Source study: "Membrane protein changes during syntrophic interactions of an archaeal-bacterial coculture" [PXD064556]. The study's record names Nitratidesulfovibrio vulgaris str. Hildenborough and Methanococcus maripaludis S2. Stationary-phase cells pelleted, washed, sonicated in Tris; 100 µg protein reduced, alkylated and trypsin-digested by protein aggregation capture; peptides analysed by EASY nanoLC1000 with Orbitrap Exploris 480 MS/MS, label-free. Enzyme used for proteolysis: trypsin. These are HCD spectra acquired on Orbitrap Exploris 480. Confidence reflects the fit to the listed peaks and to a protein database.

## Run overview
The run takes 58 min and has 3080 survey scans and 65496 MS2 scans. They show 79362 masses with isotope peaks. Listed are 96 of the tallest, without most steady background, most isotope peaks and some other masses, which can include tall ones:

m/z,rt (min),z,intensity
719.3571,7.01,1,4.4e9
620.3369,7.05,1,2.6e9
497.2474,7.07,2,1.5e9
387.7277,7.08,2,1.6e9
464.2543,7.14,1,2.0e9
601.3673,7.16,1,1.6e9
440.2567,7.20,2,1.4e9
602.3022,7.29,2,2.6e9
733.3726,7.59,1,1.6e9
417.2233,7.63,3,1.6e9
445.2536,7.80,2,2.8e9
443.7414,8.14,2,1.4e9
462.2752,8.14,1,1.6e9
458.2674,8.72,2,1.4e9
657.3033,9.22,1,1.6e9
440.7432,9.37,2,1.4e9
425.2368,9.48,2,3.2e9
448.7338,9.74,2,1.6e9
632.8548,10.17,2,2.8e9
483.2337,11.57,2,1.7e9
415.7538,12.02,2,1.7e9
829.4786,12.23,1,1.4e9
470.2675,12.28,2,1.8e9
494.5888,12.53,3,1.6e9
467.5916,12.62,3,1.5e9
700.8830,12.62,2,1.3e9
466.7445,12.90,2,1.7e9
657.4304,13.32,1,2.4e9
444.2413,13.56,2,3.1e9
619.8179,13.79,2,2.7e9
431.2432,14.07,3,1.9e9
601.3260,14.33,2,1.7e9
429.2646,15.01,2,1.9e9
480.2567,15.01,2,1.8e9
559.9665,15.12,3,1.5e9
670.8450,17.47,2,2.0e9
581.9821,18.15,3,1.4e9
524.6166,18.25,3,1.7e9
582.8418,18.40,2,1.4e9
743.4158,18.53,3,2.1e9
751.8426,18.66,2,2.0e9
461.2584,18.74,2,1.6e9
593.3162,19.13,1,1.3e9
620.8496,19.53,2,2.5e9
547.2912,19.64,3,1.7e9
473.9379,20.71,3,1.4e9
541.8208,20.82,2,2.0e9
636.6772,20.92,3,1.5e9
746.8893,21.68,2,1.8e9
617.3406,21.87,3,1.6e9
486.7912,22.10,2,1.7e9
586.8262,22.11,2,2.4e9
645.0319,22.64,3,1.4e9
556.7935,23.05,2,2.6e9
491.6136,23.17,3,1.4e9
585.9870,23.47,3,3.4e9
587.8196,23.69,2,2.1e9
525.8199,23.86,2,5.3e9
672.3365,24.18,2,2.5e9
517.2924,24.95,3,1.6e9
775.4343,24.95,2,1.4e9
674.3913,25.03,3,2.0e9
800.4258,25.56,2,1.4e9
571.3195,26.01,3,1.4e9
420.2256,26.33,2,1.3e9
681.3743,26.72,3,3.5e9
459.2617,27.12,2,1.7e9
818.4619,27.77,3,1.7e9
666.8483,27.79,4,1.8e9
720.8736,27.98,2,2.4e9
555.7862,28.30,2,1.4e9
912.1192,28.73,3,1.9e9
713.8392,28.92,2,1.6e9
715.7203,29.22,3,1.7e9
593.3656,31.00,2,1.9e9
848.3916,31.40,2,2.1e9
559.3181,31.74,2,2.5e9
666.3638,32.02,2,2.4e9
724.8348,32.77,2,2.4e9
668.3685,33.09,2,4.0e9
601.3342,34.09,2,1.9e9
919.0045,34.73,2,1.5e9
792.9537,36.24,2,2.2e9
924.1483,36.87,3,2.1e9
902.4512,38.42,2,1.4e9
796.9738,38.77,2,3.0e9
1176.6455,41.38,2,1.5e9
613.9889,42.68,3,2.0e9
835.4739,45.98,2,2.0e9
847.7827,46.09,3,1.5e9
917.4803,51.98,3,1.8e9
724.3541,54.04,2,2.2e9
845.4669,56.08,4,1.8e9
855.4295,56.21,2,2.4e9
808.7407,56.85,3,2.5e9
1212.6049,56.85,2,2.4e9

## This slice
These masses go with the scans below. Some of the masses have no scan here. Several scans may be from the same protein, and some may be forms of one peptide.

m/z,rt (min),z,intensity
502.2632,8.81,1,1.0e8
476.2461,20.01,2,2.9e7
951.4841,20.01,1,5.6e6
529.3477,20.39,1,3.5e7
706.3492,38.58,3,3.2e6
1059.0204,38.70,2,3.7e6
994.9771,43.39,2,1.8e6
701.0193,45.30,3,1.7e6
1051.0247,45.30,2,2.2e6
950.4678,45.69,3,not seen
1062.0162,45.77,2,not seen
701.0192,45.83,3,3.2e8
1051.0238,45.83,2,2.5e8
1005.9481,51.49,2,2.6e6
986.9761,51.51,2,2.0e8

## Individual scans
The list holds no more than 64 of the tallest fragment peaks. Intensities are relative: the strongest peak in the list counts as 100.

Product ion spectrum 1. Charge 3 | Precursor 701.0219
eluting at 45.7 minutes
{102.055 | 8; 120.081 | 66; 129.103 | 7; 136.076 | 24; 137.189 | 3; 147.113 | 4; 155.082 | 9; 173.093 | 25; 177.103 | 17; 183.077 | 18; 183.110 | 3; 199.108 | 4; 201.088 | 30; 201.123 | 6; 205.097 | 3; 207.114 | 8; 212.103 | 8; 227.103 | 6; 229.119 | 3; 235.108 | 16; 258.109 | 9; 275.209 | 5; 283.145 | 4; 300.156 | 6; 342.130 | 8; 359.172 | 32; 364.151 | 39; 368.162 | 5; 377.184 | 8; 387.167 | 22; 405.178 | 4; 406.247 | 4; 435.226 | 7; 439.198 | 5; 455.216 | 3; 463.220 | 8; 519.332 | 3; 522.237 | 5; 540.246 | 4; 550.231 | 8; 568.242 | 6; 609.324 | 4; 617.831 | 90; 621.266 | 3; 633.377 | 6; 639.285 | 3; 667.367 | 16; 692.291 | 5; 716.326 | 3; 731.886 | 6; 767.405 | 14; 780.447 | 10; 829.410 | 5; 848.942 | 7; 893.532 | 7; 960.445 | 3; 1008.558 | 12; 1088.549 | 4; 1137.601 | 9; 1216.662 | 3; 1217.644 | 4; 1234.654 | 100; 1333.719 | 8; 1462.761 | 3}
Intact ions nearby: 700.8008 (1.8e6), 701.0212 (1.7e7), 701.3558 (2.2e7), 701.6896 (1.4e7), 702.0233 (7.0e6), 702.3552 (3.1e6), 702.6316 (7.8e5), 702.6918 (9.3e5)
Candidates: {"EAGFYAEVPEDLFNLMKK": 0.99}
Protein: Small ribosomal subunit protein uS15 (rps15, Q6LWX5)
Labelled peaks:
102.055	a1
120.081	F immonium
129.103	y1-18
136.076	Y immonium
147.113	y1
173.093	a2
177.103	internal-GF-28
183.077	b2-18
199.108	internal-PE-28
201.088	b2
201.123	internal-EV-28
205.097	internal-GF
207.114	internal-YA-28
227.103	internal-PE
229.119	internal-EV
235.108	internal-YA
258.109	b3
275.209	y2
300.156	internal-AEV
342.130	internal-PED
364.151	internal-YAE
368.162	internal-GFY
377.184	a4
387.167	b4-18
405.178	b4
406.247	y3
439.198	internal-AGFY
455.216	internal-EVPE
463.220	internal-YAEV
519.332	y4
540.246	a5
550.231	b5-18
568.242	b5
617.831	y10^2
621.266	b6-18
633.377	y5
639.285	b6
667.367	y11^2
716.326	internal-PEDLFN
731.886	y12^2
767.405	y13^2
780.447	y6
848.942	y14^2
893.532	y7
1008.558	y8
1137.601	y9
1234.654	y10
1333.719	y11
1462.761	y12

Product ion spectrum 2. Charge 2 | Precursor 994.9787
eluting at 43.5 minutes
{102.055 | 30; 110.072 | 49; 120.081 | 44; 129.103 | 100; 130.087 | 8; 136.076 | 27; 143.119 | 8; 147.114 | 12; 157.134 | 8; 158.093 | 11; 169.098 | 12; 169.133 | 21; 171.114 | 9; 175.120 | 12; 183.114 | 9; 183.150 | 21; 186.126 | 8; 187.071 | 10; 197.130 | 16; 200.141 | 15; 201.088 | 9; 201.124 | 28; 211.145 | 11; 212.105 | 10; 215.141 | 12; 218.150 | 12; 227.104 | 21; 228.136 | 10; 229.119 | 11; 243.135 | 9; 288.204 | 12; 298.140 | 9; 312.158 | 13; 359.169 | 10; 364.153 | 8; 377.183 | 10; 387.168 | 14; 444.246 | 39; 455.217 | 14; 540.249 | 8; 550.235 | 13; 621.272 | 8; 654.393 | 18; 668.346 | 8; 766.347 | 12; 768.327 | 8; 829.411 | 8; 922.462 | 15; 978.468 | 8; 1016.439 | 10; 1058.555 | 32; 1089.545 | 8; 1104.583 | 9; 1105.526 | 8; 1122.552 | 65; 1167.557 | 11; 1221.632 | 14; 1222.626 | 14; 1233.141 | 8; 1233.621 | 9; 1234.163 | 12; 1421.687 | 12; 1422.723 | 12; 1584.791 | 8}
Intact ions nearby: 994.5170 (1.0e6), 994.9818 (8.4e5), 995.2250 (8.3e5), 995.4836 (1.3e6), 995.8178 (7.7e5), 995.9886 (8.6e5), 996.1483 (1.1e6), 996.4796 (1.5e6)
Relative to scan 1, this peptide measures about 112.10 Da lighter. Shared peaks include scan 1's b2 and y1. Shifted by that mass: that scan's y6 to 668.346 (y5 here), y10 to 1122.552 (y9 here), y11 to 1221.632 (y10 here).
Candidates: {"EAGFYAEVPEDLFNLM(+15.99)K": 0.90}
Protein: Small ribosomal subunit protein uS15 (rps15, Q6LWX5)
Labelled peaks:
102.055	a1
120.081	F immonium
129.103	y1-18
130.087	y1-17
136.076	Y immonium
147.114	y1
201.088	b2
364.153	internal-YAE
387.168	b4-18
455.217	internal-EVPE
550.235	b5-18
621.272	b6-18
668.346	y5
768.327	b7
1058.555	y9-64
1105.526	y9-17
1122.552	y9
1221.632	y10
1222.626	y10 iso1
1421.687	y12
1584.791	y13
Looks chimeric with: NMPMIMAAHGIPYVATASISYPEDFMK (3+, m/z 995.82): y4 540.249, y6 766.347, y8 1016.439, b11 1167.557

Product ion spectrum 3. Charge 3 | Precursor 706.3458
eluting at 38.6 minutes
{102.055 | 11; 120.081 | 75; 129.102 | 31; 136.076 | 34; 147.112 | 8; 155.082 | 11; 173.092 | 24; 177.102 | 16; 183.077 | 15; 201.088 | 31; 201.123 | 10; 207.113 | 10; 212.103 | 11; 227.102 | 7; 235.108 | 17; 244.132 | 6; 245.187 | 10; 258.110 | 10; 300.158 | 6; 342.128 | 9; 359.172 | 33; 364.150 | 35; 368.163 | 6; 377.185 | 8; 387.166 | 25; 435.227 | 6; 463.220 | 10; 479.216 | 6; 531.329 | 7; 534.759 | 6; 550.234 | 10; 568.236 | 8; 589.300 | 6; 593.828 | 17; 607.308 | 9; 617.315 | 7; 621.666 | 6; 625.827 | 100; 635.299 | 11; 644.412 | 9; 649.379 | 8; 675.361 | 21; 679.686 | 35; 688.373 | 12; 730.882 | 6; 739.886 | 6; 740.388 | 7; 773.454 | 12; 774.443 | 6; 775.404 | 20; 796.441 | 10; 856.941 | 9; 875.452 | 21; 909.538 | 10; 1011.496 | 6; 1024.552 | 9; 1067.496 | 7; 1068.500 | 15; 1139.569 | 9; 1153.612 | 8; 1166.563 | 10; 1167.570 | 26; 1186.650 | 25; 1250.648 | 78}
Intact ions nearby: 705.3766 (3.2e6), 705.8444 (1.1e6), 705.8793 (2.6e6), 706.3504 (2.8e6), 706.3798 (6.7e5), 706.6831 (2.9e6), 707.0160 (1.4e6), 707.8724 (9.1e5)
Relative to scan 1, the neutral mass is about 15.97 Da heavier. The peaks in common include that scan's b2, b3, b5 and y1. Moved by the same mass, divided by the ion's charge: that scan's y8 to 1024.552, y10 to 1250.648, y10^2 to 625.827, y11^2 to 675.361, y12^2 to 739.886.
Candidates: {"EAGFYAEVPEDLFNLM(+15.99)KK": 0.99}
Protein: Small ribosomal subunit protein uS15 (rps15, Q6LWX5)
Labelled peaks:
102.055	a1
120.081	F immonium
129.102	y1-18
136.076	Y immonium
147.112	y1
173.092	a2
183.077	b2-18
201.088	b2
207.113	internal-YA-28
227.102	internal-PE
235.108	internal-YA
258.110	b3
300.158	internal-AEV
342.128	internal-PED
364.150	internal-YAE
368.163	internal-GFY
387.166	b4-18
463.220	internal-YAEV
550.234	b5-18
568.236	b5
593.828	y10-64^2
617.315	y10-17^2
625.827	y10^2
649.379	y5
675.361	y11^2
730.882	y12-18^2
739.886	y12^2
740.388	y12^2 iso1
775.404	y13^2
796.441	y6
856.941	y14^2
909.538	y7
1024.552	y8
1153.612	y9
1186.650	y10-64
1250.648	y10

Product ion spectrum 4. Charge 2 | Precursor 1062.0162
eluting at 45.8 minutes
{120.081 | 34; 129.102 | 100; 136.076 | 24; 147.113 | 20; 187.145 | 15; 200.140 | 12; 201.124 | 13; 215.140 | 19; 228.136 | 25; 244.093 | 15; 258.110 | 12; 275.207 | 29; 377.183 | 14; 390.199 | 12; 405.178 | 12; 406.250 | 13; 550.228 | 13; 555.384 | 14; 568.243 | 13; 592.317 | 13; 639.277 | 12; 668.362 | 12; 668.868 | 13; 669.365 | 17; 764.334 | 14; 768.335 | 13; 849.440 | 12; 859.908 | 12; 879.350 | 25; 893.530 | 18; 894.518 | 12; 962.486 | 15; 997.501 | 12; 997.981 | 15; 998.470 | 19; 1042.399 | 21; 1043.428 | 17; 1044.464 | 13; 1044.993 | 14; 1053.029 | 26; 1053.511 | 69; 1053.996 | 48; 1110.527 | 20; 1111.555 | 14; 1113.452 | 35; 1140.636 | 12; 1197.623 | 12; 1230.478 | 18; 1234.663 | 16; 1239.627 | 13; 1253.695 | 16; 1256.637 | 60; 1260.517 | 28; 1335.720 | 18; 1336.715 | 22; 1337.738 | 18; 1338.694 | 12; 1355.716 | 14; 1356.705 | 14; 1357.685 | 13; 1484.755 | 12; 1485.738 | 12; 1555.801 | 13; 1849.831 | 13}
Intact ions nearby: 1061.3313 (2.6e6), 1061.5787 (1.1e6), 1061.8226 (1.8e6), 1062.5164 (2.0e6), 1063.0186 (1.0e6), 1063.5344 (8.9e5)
Against scan 1, the neutral mass is about 21.97 Da heavier. The peaks in common include scan 1's b3, b4, b5, b6, y1, y2, y3 and y7. Moved by the same mass: that scan's y10 to 1256.637, y11 to 1355.716, y12 to 1484.755.
Candidates: {"EAGFYAEVPEDLFNLMKK with a sodium ion in place of a proton (+21.982 Da); the site is not settled": 0.90}
Protein: Small ribosomal subunit protein uS15 (rps15, Q6LWX5)
Labelled peaks:
120.081	F immonium
129.102	y1-18
136.076	Y immonium
147.113	y1
258.110	b3
275.207	y2
377.183	a4
405.178	b4
406.250	y3
550.228	b5-18
568.243	b5
639.277	b6
768.335	b7
893.530	y7
997.501	y17^2
1053.511	precursor-17^2
1230.478	b11
1239.627	y10-17
1256.637	y10
1338.694	y11-17
1355.716	y11
1484.755	y12
1555.801	y13

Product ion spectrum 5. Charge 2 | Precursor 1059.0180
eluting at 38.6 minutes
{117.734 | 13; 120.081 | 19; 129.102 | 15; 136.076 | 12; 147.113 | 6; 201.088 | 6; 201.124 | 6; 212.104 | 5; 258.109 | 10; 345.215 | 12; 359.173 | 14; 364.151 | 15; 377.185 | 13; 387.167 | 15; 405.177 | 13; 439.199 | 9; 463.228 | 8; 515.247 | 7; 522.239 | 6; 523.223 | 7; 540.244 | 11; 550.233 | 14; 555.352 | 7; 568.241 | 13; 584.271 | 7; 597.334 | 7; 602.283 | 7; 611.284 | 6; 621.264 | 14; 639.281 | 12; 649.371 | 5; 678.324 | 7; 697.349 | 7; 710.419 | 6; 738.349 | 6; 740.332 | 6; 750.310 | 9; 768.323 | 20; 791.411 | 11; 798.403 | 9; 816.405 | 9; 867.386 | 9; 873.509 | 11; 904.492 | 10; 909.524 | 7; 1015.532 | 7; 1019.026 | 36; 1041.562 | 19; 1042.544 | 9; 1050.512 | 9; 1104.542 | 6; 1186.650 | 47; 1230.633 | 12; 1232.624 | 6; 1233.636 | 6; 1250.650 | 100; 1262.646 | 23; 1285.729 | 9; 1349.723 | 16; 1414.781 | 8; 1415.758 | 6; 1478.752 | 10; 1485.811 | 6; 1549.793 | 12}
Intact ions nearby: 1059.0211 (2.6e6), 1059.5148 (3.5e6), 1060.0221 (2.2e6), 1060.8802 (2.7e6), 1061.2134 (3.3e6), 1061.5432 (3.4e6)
Same neutral mass as scan 3, in a different charge state and at about the same time. Recurring here: scan 3's b2, b3, b5, y1, y5, y7 and y10.
Candidates: {"EAGFYAEVPEDLFNLM(+15.99)KK": 0.99}
Protein: Small ribosomal subunit protein uS15 (rps15, Q6LWX5)
Labelled peaks:
120.081	F immonium
129.102	y1-18
136.076	Y immonium
147.113	y1
201.088	b2
258.109	b3
364.151	internal-YAE
377.185	a4
387.167	b4-18
405.177	b4
439.199	internal-AGFY
522.239	internal-FNLM(+15.99)
540.244	a5
550.233	b5-18
568.241	b5
602.283	internal-PEDLF
611.284	a6
621.264	b6-18
639.281	b6
649.371	y5
740.332	a7
750.310	b7-18
768.323	b7
867.386	b8
909.524	y7
1050.512	precursor-17^2
1186.650	y10-64
1232.624	y10-18
1233.636	y10-18 iso1
1250.650	y10
1349.723	y11
1478.752	y12
1549.793	y13

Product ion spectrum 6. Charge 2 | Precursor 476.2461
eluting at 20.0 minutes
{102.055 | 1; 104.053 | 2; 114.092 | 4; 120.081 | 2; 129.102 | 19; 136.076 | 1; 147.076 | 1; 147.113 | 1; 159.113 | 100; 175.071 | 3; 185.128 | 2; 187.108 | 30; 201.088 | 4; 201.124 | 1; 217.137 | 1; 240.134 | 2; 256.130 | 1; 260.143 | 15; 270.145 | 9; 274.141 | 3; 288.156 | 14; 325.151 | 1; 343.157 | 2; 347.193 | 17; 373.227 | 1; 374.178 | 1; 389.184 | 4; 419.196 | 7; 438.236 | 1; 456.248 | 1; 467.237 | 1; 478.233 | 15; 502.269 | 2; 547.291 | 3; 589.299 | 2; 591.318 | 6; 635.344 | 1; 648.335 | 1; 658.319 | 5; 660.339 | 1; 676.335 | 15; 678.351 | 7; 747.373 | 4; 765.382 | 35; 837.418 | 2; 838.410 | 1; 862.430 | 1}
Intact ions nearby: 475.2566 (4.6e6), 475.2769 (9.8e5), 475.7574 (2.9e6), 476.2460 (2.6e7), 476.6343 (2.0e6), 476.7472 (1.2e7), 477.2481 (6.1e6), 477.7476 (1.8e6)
Candidates: {"SVSSIMKEA": 0.99}
Protein: Small ribosomal subunit protein uS15 (rps15, Q6LWX5)
Labelled peaks:
102.055	E immonium
104.053	M immonium
147.076	internal-SS-28
159.113	a2
175.071	internal-SS
187.108	b2
201.088	y2-18
201.124	internal-SI
256.130	b3-18
260.143	internal-MK
270.145	internal-SSI-18
274.141	b3
288.156	internal-SSI
347.193	y3
373.227	internal-IMK
389.184	internal-MKE
419.196	internal-SSIM
456.248	b5-18
467.237	precursor-18^2
478.233	y4
502.269	internal-IMKE
591.318	y5
660.339	y6-18
678.351	y6
747.373	y7-18
765.382	y7
862.430	b8

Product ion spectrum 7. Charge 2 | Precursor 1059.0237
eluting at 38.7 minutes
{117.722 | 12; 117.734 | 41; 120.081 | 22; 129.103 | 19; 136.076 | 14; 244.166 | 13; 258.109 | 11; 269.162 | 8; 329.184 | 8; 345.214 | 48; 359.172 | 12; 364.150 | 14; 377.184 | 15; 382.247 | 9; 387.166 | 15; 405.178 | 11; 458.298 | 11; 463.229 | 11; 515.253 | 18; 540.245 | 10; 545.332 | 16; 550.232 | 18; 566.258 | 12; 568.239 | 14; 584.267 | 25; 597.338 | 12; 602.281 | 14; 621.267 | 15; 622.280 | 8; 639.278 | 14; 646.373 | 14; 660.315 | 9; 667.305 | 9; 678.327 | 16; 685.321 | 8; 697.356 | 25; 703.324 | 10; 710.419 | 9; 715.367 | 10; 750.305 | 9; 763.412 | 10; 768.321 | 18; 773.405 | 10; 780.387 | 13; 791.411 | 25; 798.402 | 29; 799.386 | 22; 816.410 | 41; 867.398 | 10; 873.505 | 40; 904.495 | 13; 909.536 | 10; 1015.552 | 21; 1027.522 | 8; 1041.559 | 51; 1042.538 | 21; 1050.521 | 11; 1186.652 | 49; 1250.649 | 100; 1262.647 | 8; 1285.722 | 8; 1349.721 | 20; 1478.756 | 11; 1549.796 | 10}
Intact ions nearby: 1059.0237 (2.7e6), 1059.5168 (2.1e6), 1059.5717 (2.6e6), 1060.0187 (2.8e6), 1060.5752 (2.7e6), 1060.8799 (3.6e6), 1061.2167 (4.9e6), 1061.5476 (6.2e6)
The same precursor as scan 5 and at about the same time. The peaks in common include scan 5's b5, b6, b7, b8, y10, y11, y12 and y13.
Candidates: {"EAGFYAEVPEDLFNLM(+15.99)KK": 0.90}
Protein: Small ribosomal subunit protein uS15 (rps15, Q6LWX5)
Labelled peaks:
120.081	F immonium
129.103	y1-18
136.076	Y immonium
258.109	b3
364.150	internal-YAE
377.184	a4
387.166	b4-18
405.178	b4
540.245	a5
550.232	b5-18
568.239	b5
602.281	internal-PEDLF
621.267	b6-18
639.278	b6
750.305	b7-18
768.321	b7
867.398	b8
1186.652	y10-64
1250.649	y10
1285.722	y11-64
1349.721	y11
1478.756	y12
1549.796	y13

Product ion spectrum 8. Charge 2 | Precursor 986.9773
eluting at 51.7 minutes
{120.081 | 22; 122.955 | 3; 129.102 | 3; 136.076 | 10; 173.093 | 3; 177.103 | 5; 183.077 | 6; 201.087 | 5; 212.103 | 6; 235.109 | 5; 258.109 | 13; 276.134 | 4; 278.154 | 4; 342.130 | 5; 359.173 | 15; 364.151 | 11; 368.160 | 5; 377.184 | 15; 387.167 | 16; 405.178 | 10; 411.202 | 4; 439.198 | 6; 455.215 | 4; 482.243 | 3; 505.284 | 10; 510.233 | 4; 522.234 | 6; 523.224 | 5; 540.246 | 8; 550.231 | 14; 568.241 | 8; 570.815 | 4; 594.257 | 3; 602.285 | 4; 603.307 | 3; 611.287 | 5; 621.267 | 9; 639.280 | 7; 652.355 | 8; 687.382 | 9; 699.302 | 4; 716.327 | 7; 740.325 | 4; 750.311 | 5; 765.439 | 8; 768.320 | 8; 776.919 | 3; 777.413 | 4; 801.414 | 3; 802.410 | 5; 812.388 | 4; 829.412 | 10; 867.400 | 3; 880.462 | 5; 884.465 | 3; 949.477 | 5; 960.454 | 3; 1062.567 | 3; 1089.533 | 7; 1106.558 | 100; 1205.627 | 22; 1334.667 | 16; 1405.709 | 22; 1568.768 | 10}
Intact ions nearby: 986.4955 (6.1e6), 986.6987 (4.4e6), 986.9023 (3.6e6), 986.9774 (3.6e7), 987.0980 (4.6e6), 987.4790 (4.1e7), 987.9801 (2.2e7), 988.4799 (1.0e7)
Compared with scan 2, this peptide measures about 16.00 Da lighter. Shared peaks include that scan's b2 and b7. Shifted by that mass: scan 2's y5 to 652.355, y9 to 1106.558, y10 to 1205.627, y12 to 1405.709, y13 to 1568.768.
Candidates: {"EAGFYAEVPEDLFNLMK": 0.99}
Protein: Small ribosomal subunit protein uS15 (rps15, Q6LWX5)
Labelled peaks:
120.081	F immonium
129.102	y1-18
136.076	Y immonium
173.093	a2
183.077	b2-18
201.087	b2
235.109	internal-YA
258.109	b3
276.134	internal-AGF
278.154	y2
342.130	internal-PED
359.173	internal-NLM
364.151	internal-YAE
368.160	internal-GFY
377.184	a4
387.167	b4-18
405.178	b4
439.198	internal-AGFY
455.215	internal-EVPE
505.284	y4
540.246	a5
550.231	b5-18
568.241	b5
602.285	internal-PEDLF
611.287	a6
621.267	b6-18
639.280	b6
652.355	y5
716.327	internal-PEDLFN
740.325	a7
750.311	b7-18
765.439	y6
768.320	b7
880.462	y7
1089.533	y9-17
1106.558	y9
1205.627	y10
1334.667	y11
1405.709	y12
1568.768	y13

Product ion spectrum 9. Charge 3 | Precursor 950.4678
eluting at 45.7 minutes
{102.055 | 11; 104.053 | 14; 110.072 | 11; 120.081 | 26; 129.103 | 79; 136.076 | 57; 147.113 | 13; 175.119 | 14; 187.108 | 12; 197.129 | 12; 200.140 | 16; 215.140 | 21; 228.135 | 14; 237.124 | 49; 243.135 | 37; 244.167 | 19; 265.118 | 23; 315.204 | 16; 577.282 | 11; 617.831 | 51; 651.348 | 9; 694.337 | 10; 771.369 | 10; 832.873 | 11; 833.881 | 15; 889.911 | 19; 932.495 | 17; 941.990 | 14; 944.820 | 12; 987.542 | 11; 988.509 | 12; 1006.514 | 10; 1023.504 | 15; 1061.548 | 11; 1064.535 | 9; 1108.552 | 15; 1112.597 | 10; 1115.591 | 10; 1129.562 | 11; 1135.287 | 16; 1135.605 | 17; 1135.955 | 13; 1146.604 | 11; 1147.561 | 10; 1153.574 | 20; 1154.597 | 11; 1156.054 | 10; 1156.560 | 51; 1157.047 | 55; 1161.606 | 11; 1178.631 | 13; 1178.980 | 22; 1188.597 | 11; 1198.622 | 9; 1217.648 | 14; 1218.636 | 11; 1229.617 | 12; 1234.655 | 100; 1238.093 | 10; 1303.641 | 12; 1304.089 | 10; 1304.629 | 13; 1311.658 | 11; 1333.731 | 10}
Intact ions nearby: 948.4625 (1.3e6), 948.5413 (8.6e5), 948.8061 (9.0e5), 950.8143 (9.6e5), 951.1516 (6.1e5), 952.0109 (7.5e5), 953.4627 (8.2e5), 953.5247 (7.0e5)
Compared with scan 1, the neutral mass is about 748.34 Da heavier. Recurring here: that scan's y1, y10, y10^2 and y11.
Candidates: {"SVSSIM(+15.99)KEAGFYAEVPEDLFNLMKK": 0.90}
Protein: Small ribosomal subunit protein uS15 (rps15, Q6LWX5)
Labelled peaks:
102.055	E immonium
104.053	M immonium
120.081	F immonium
129.103	y1-18
136.076	Y immonium
147.113	y1
187.108	b2
577.282	b11^2
617.831	y10^2
694.337	b13^2
941.990	y16-18^2
1153.574	b11
1157.047	b21-18^2
1188.597	y20^2
1234.655	y10
1333.731	y11

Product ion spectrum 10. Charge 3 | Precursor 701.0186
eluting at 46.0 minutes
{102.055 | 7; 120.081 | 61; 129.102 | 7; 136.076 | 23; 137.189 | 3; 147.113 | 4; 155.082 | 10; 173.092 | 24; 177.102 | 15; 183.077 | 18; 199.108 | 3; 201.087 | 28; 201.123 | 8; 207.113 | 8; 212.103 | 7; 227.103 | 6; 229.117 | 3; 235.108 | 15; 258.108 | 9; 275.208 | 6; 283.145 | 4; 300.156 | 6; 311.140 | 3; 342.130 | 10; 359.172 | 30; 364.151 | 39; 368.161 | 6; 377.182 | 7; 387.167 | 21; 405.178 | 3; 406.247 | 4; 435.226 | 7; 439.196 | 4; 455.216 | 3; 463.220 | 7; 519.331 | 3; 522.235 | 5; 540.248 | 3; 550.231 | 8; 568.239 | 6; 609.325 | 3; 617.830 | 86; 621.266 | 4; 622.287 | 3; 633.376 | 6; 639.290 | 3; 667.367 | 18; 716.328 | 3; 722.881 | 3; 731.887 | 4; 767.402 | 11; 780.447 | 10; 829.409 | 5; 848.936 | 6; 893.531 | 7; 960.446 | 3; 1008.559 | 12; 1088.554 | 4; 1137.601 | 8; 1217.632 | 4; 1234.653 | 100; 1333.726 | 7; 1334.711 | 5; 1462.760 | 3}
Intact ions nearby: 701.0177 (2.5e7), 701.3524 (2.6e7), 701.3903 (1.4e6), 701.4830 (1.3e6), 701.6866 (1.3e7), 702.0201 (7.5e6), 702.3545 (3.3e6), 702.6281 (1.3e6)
The same precursor as scan 1 and at about the same time. Recurring here: scan 1's y10, y10^2, y11, y11^2, y12, y12^2, y13^2 and y14^2.
Candidates: {"EAGFYAEVPEDLFNLMKK": 0.99}
Protein: Small ribosomal subunit protein uS15 (rps15, Q6LWX5)
Labelled peaks:
102.055	a1
120.081	F immonium
129.102	y1-18
136.076	Y immonium
147.113	y1
173.092	a2
183.077	b2-18
199.108	internal-PE-28
201.087	b2
201.123	internal-EV-28
207.113	internal-YA-28
227.103	internal-PE
229.117	internal-EV
235.108	internal-YA
258.108	b3
275.208	y2
283.145	internal-FY-28
300.156	internal-AEV
311.140	internal-FY
342.130	internal-PED
364.151	internal-YAE
368.161	internal-GFY
377.182	a4
387.167	b4-18
405.178	b4
406.247	y3
439.196	internal-AGFY
455.216	internal-EVPE
463.220	internal-YAEV
519.331	y4
540.248	a5
550.231	b5-18
568.239	b5
617.830	y10^2
621.266	b6-18
633.376	y5
667.367	y11^2
716.328	internal-PEDLFN
722.881	y12-18^2
731.887	y12^2
767.402	y13^2
780.447	y6
848.936	y14^2
893.531	y7
1008.559	y8
1137.601	y9
1217.632	y10-17
1234.653	y10
1333.726	y11
1462.760	y12

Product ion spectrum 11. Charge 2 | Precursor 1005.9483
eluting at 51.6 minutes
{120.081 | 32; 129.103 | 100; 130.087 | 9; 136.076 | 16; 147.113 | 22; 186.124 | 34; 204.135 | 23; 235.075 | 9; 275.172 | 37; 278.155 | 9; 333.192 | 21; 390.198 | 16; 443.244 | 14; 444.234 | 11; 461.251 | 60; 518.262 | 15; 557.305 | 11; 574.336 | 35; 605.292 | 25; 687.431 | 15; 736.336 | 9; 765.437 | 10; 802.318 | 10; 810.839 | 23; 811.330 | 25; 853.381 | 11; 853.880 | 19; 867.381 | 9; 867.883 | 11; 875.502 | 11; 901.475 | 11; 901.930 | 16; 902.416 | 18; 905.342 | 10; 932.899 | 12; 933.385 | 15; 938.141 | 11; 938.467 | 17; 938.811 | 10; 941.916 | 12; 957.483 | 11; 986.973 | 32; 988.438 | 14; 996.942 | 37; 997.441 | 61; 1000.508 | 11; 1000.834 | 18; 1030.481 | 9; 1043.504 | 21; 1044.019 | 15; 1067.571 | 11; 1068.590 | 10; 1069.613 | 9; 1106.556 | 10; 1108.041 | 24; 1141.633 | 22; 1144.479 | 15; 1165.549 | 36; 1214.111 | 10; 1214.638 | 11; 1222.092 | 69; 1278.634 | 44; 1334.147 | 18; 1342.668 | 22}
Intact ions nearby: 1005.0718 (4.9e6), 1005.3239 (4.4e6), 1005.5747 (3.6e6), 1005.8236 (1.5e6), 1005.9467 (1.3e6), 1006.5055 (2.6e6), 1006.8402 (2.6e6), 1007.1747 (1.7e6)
Candidates: none found

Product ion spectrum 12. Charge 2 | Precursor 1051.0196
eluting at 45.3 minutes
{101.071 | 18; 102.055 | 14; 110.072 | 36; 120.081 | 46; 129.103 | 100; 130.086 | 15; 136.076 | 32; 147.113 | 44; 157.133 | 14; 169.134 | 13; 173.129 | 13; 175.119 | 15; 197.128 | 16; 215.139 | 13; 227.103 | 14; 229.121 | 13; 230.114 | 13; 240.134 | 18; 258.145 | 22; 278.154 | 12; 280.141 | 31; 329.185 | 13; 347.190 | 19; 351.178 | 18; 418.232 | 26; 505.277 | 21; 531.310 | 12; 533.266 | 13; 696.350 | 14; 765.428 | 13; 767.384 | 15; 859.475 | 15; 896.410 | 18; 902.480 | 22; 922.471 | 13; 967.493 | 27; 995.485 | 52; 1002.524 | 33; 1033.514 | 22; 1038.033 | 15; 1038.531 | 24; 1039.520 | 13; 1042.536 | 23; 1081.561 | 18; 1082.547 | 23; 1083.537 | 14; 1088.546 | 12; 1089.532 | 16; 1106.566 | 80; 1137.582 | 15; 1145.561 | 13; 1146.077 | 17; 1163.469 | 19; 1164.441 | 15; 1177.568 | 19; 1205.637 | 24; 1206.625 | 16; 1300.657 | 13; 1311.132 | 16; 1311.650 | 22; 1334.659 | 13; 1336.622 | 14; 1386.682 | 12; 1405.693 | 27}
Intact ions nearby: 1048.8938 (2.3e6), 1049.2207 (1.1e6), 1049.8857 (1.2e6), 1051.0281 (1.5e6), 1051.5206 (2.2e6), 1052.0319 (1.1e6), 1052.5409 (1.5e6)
Against scan 8, the neutral mass is about 128.08 Da heavier. Recurring here: that scan's y2, y4, y6, y9, y10, y11 and y12. Shifted by that mass: scan 8's b4 to 533.266 (b5 here), b7 to 896.410 (b8 here).
Candidates: {"KEAGFYAEVPEDLFNLMK": 0.99}
Protein: Small ribosomal subunit protein uS15 (rps15, Q6LWX5)
Labelled peaks:
102.055	E immonium
120.081	F immonium
129.103	y1-18
130.086	y1-17
136.076	Y immonium
147.113	y1
240.134	b2-18
258.145	b2
278.154	y2
329.185	b3
505.277	y4
533.266	b5
765.428	y6
767.384	b7
896.410	b8
967.493	a9
995.485	b9
1088.546	y9-18
1089.532	y9-17
1106.566	y9
1205.637	y10
1334.659	y11
1336.622	b12
1405.693	y12

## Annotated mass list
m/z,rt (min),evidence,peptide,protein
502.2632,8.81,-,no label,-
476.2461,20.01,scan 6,SVSSIMKEA,rps15
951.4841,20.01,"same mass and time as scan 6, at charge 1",SVSSIMKEA,rps15
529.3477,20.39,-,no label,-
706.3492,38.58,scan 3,EAGFYAEVPEDLFNLM(+15.99)KK,rps15
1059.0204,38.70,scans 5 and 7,EAGFYAEVPEDLFNLM(+15.99)KK,rps15
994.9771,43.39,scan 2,EAGFYAEVPEDLFNLM(+15.99)K,rps15
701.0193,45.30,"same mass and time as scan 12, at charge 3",KEAGFYAEVPEDLFNLMK,rps15
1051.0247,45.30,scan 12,KEAGFYAEVPEDLFNLMK,rps15
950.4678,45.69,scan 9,SVSSIM(+15.99)KEAGFYAEVPEDLFNLMKK,rps15
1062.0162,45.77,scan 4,"EAGFYAEVPEDLFNLMKK plus a sodium ion in place of a proton (+21.982 Da), site not determined",rps15
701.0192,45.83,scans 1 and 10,EAGFYAEVPEDLFNLMKK,rps15
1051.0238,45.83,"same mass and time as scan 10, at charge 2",EAGFYAEVPEDLFNLMKK,rps15
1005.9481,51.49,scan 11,no label,-
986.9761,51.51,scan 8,EAGFYAEVPEDLFNLMK,rps15

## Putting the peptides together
- Scans 1, 2, 3, 4, 5, 6, 7, 8, 9, 10 and 12: 5 peptides of Small ribosomal subunit protein uS15 (rps15, Q6LWX5). These scans cover residues 70-94 of its 151 residues.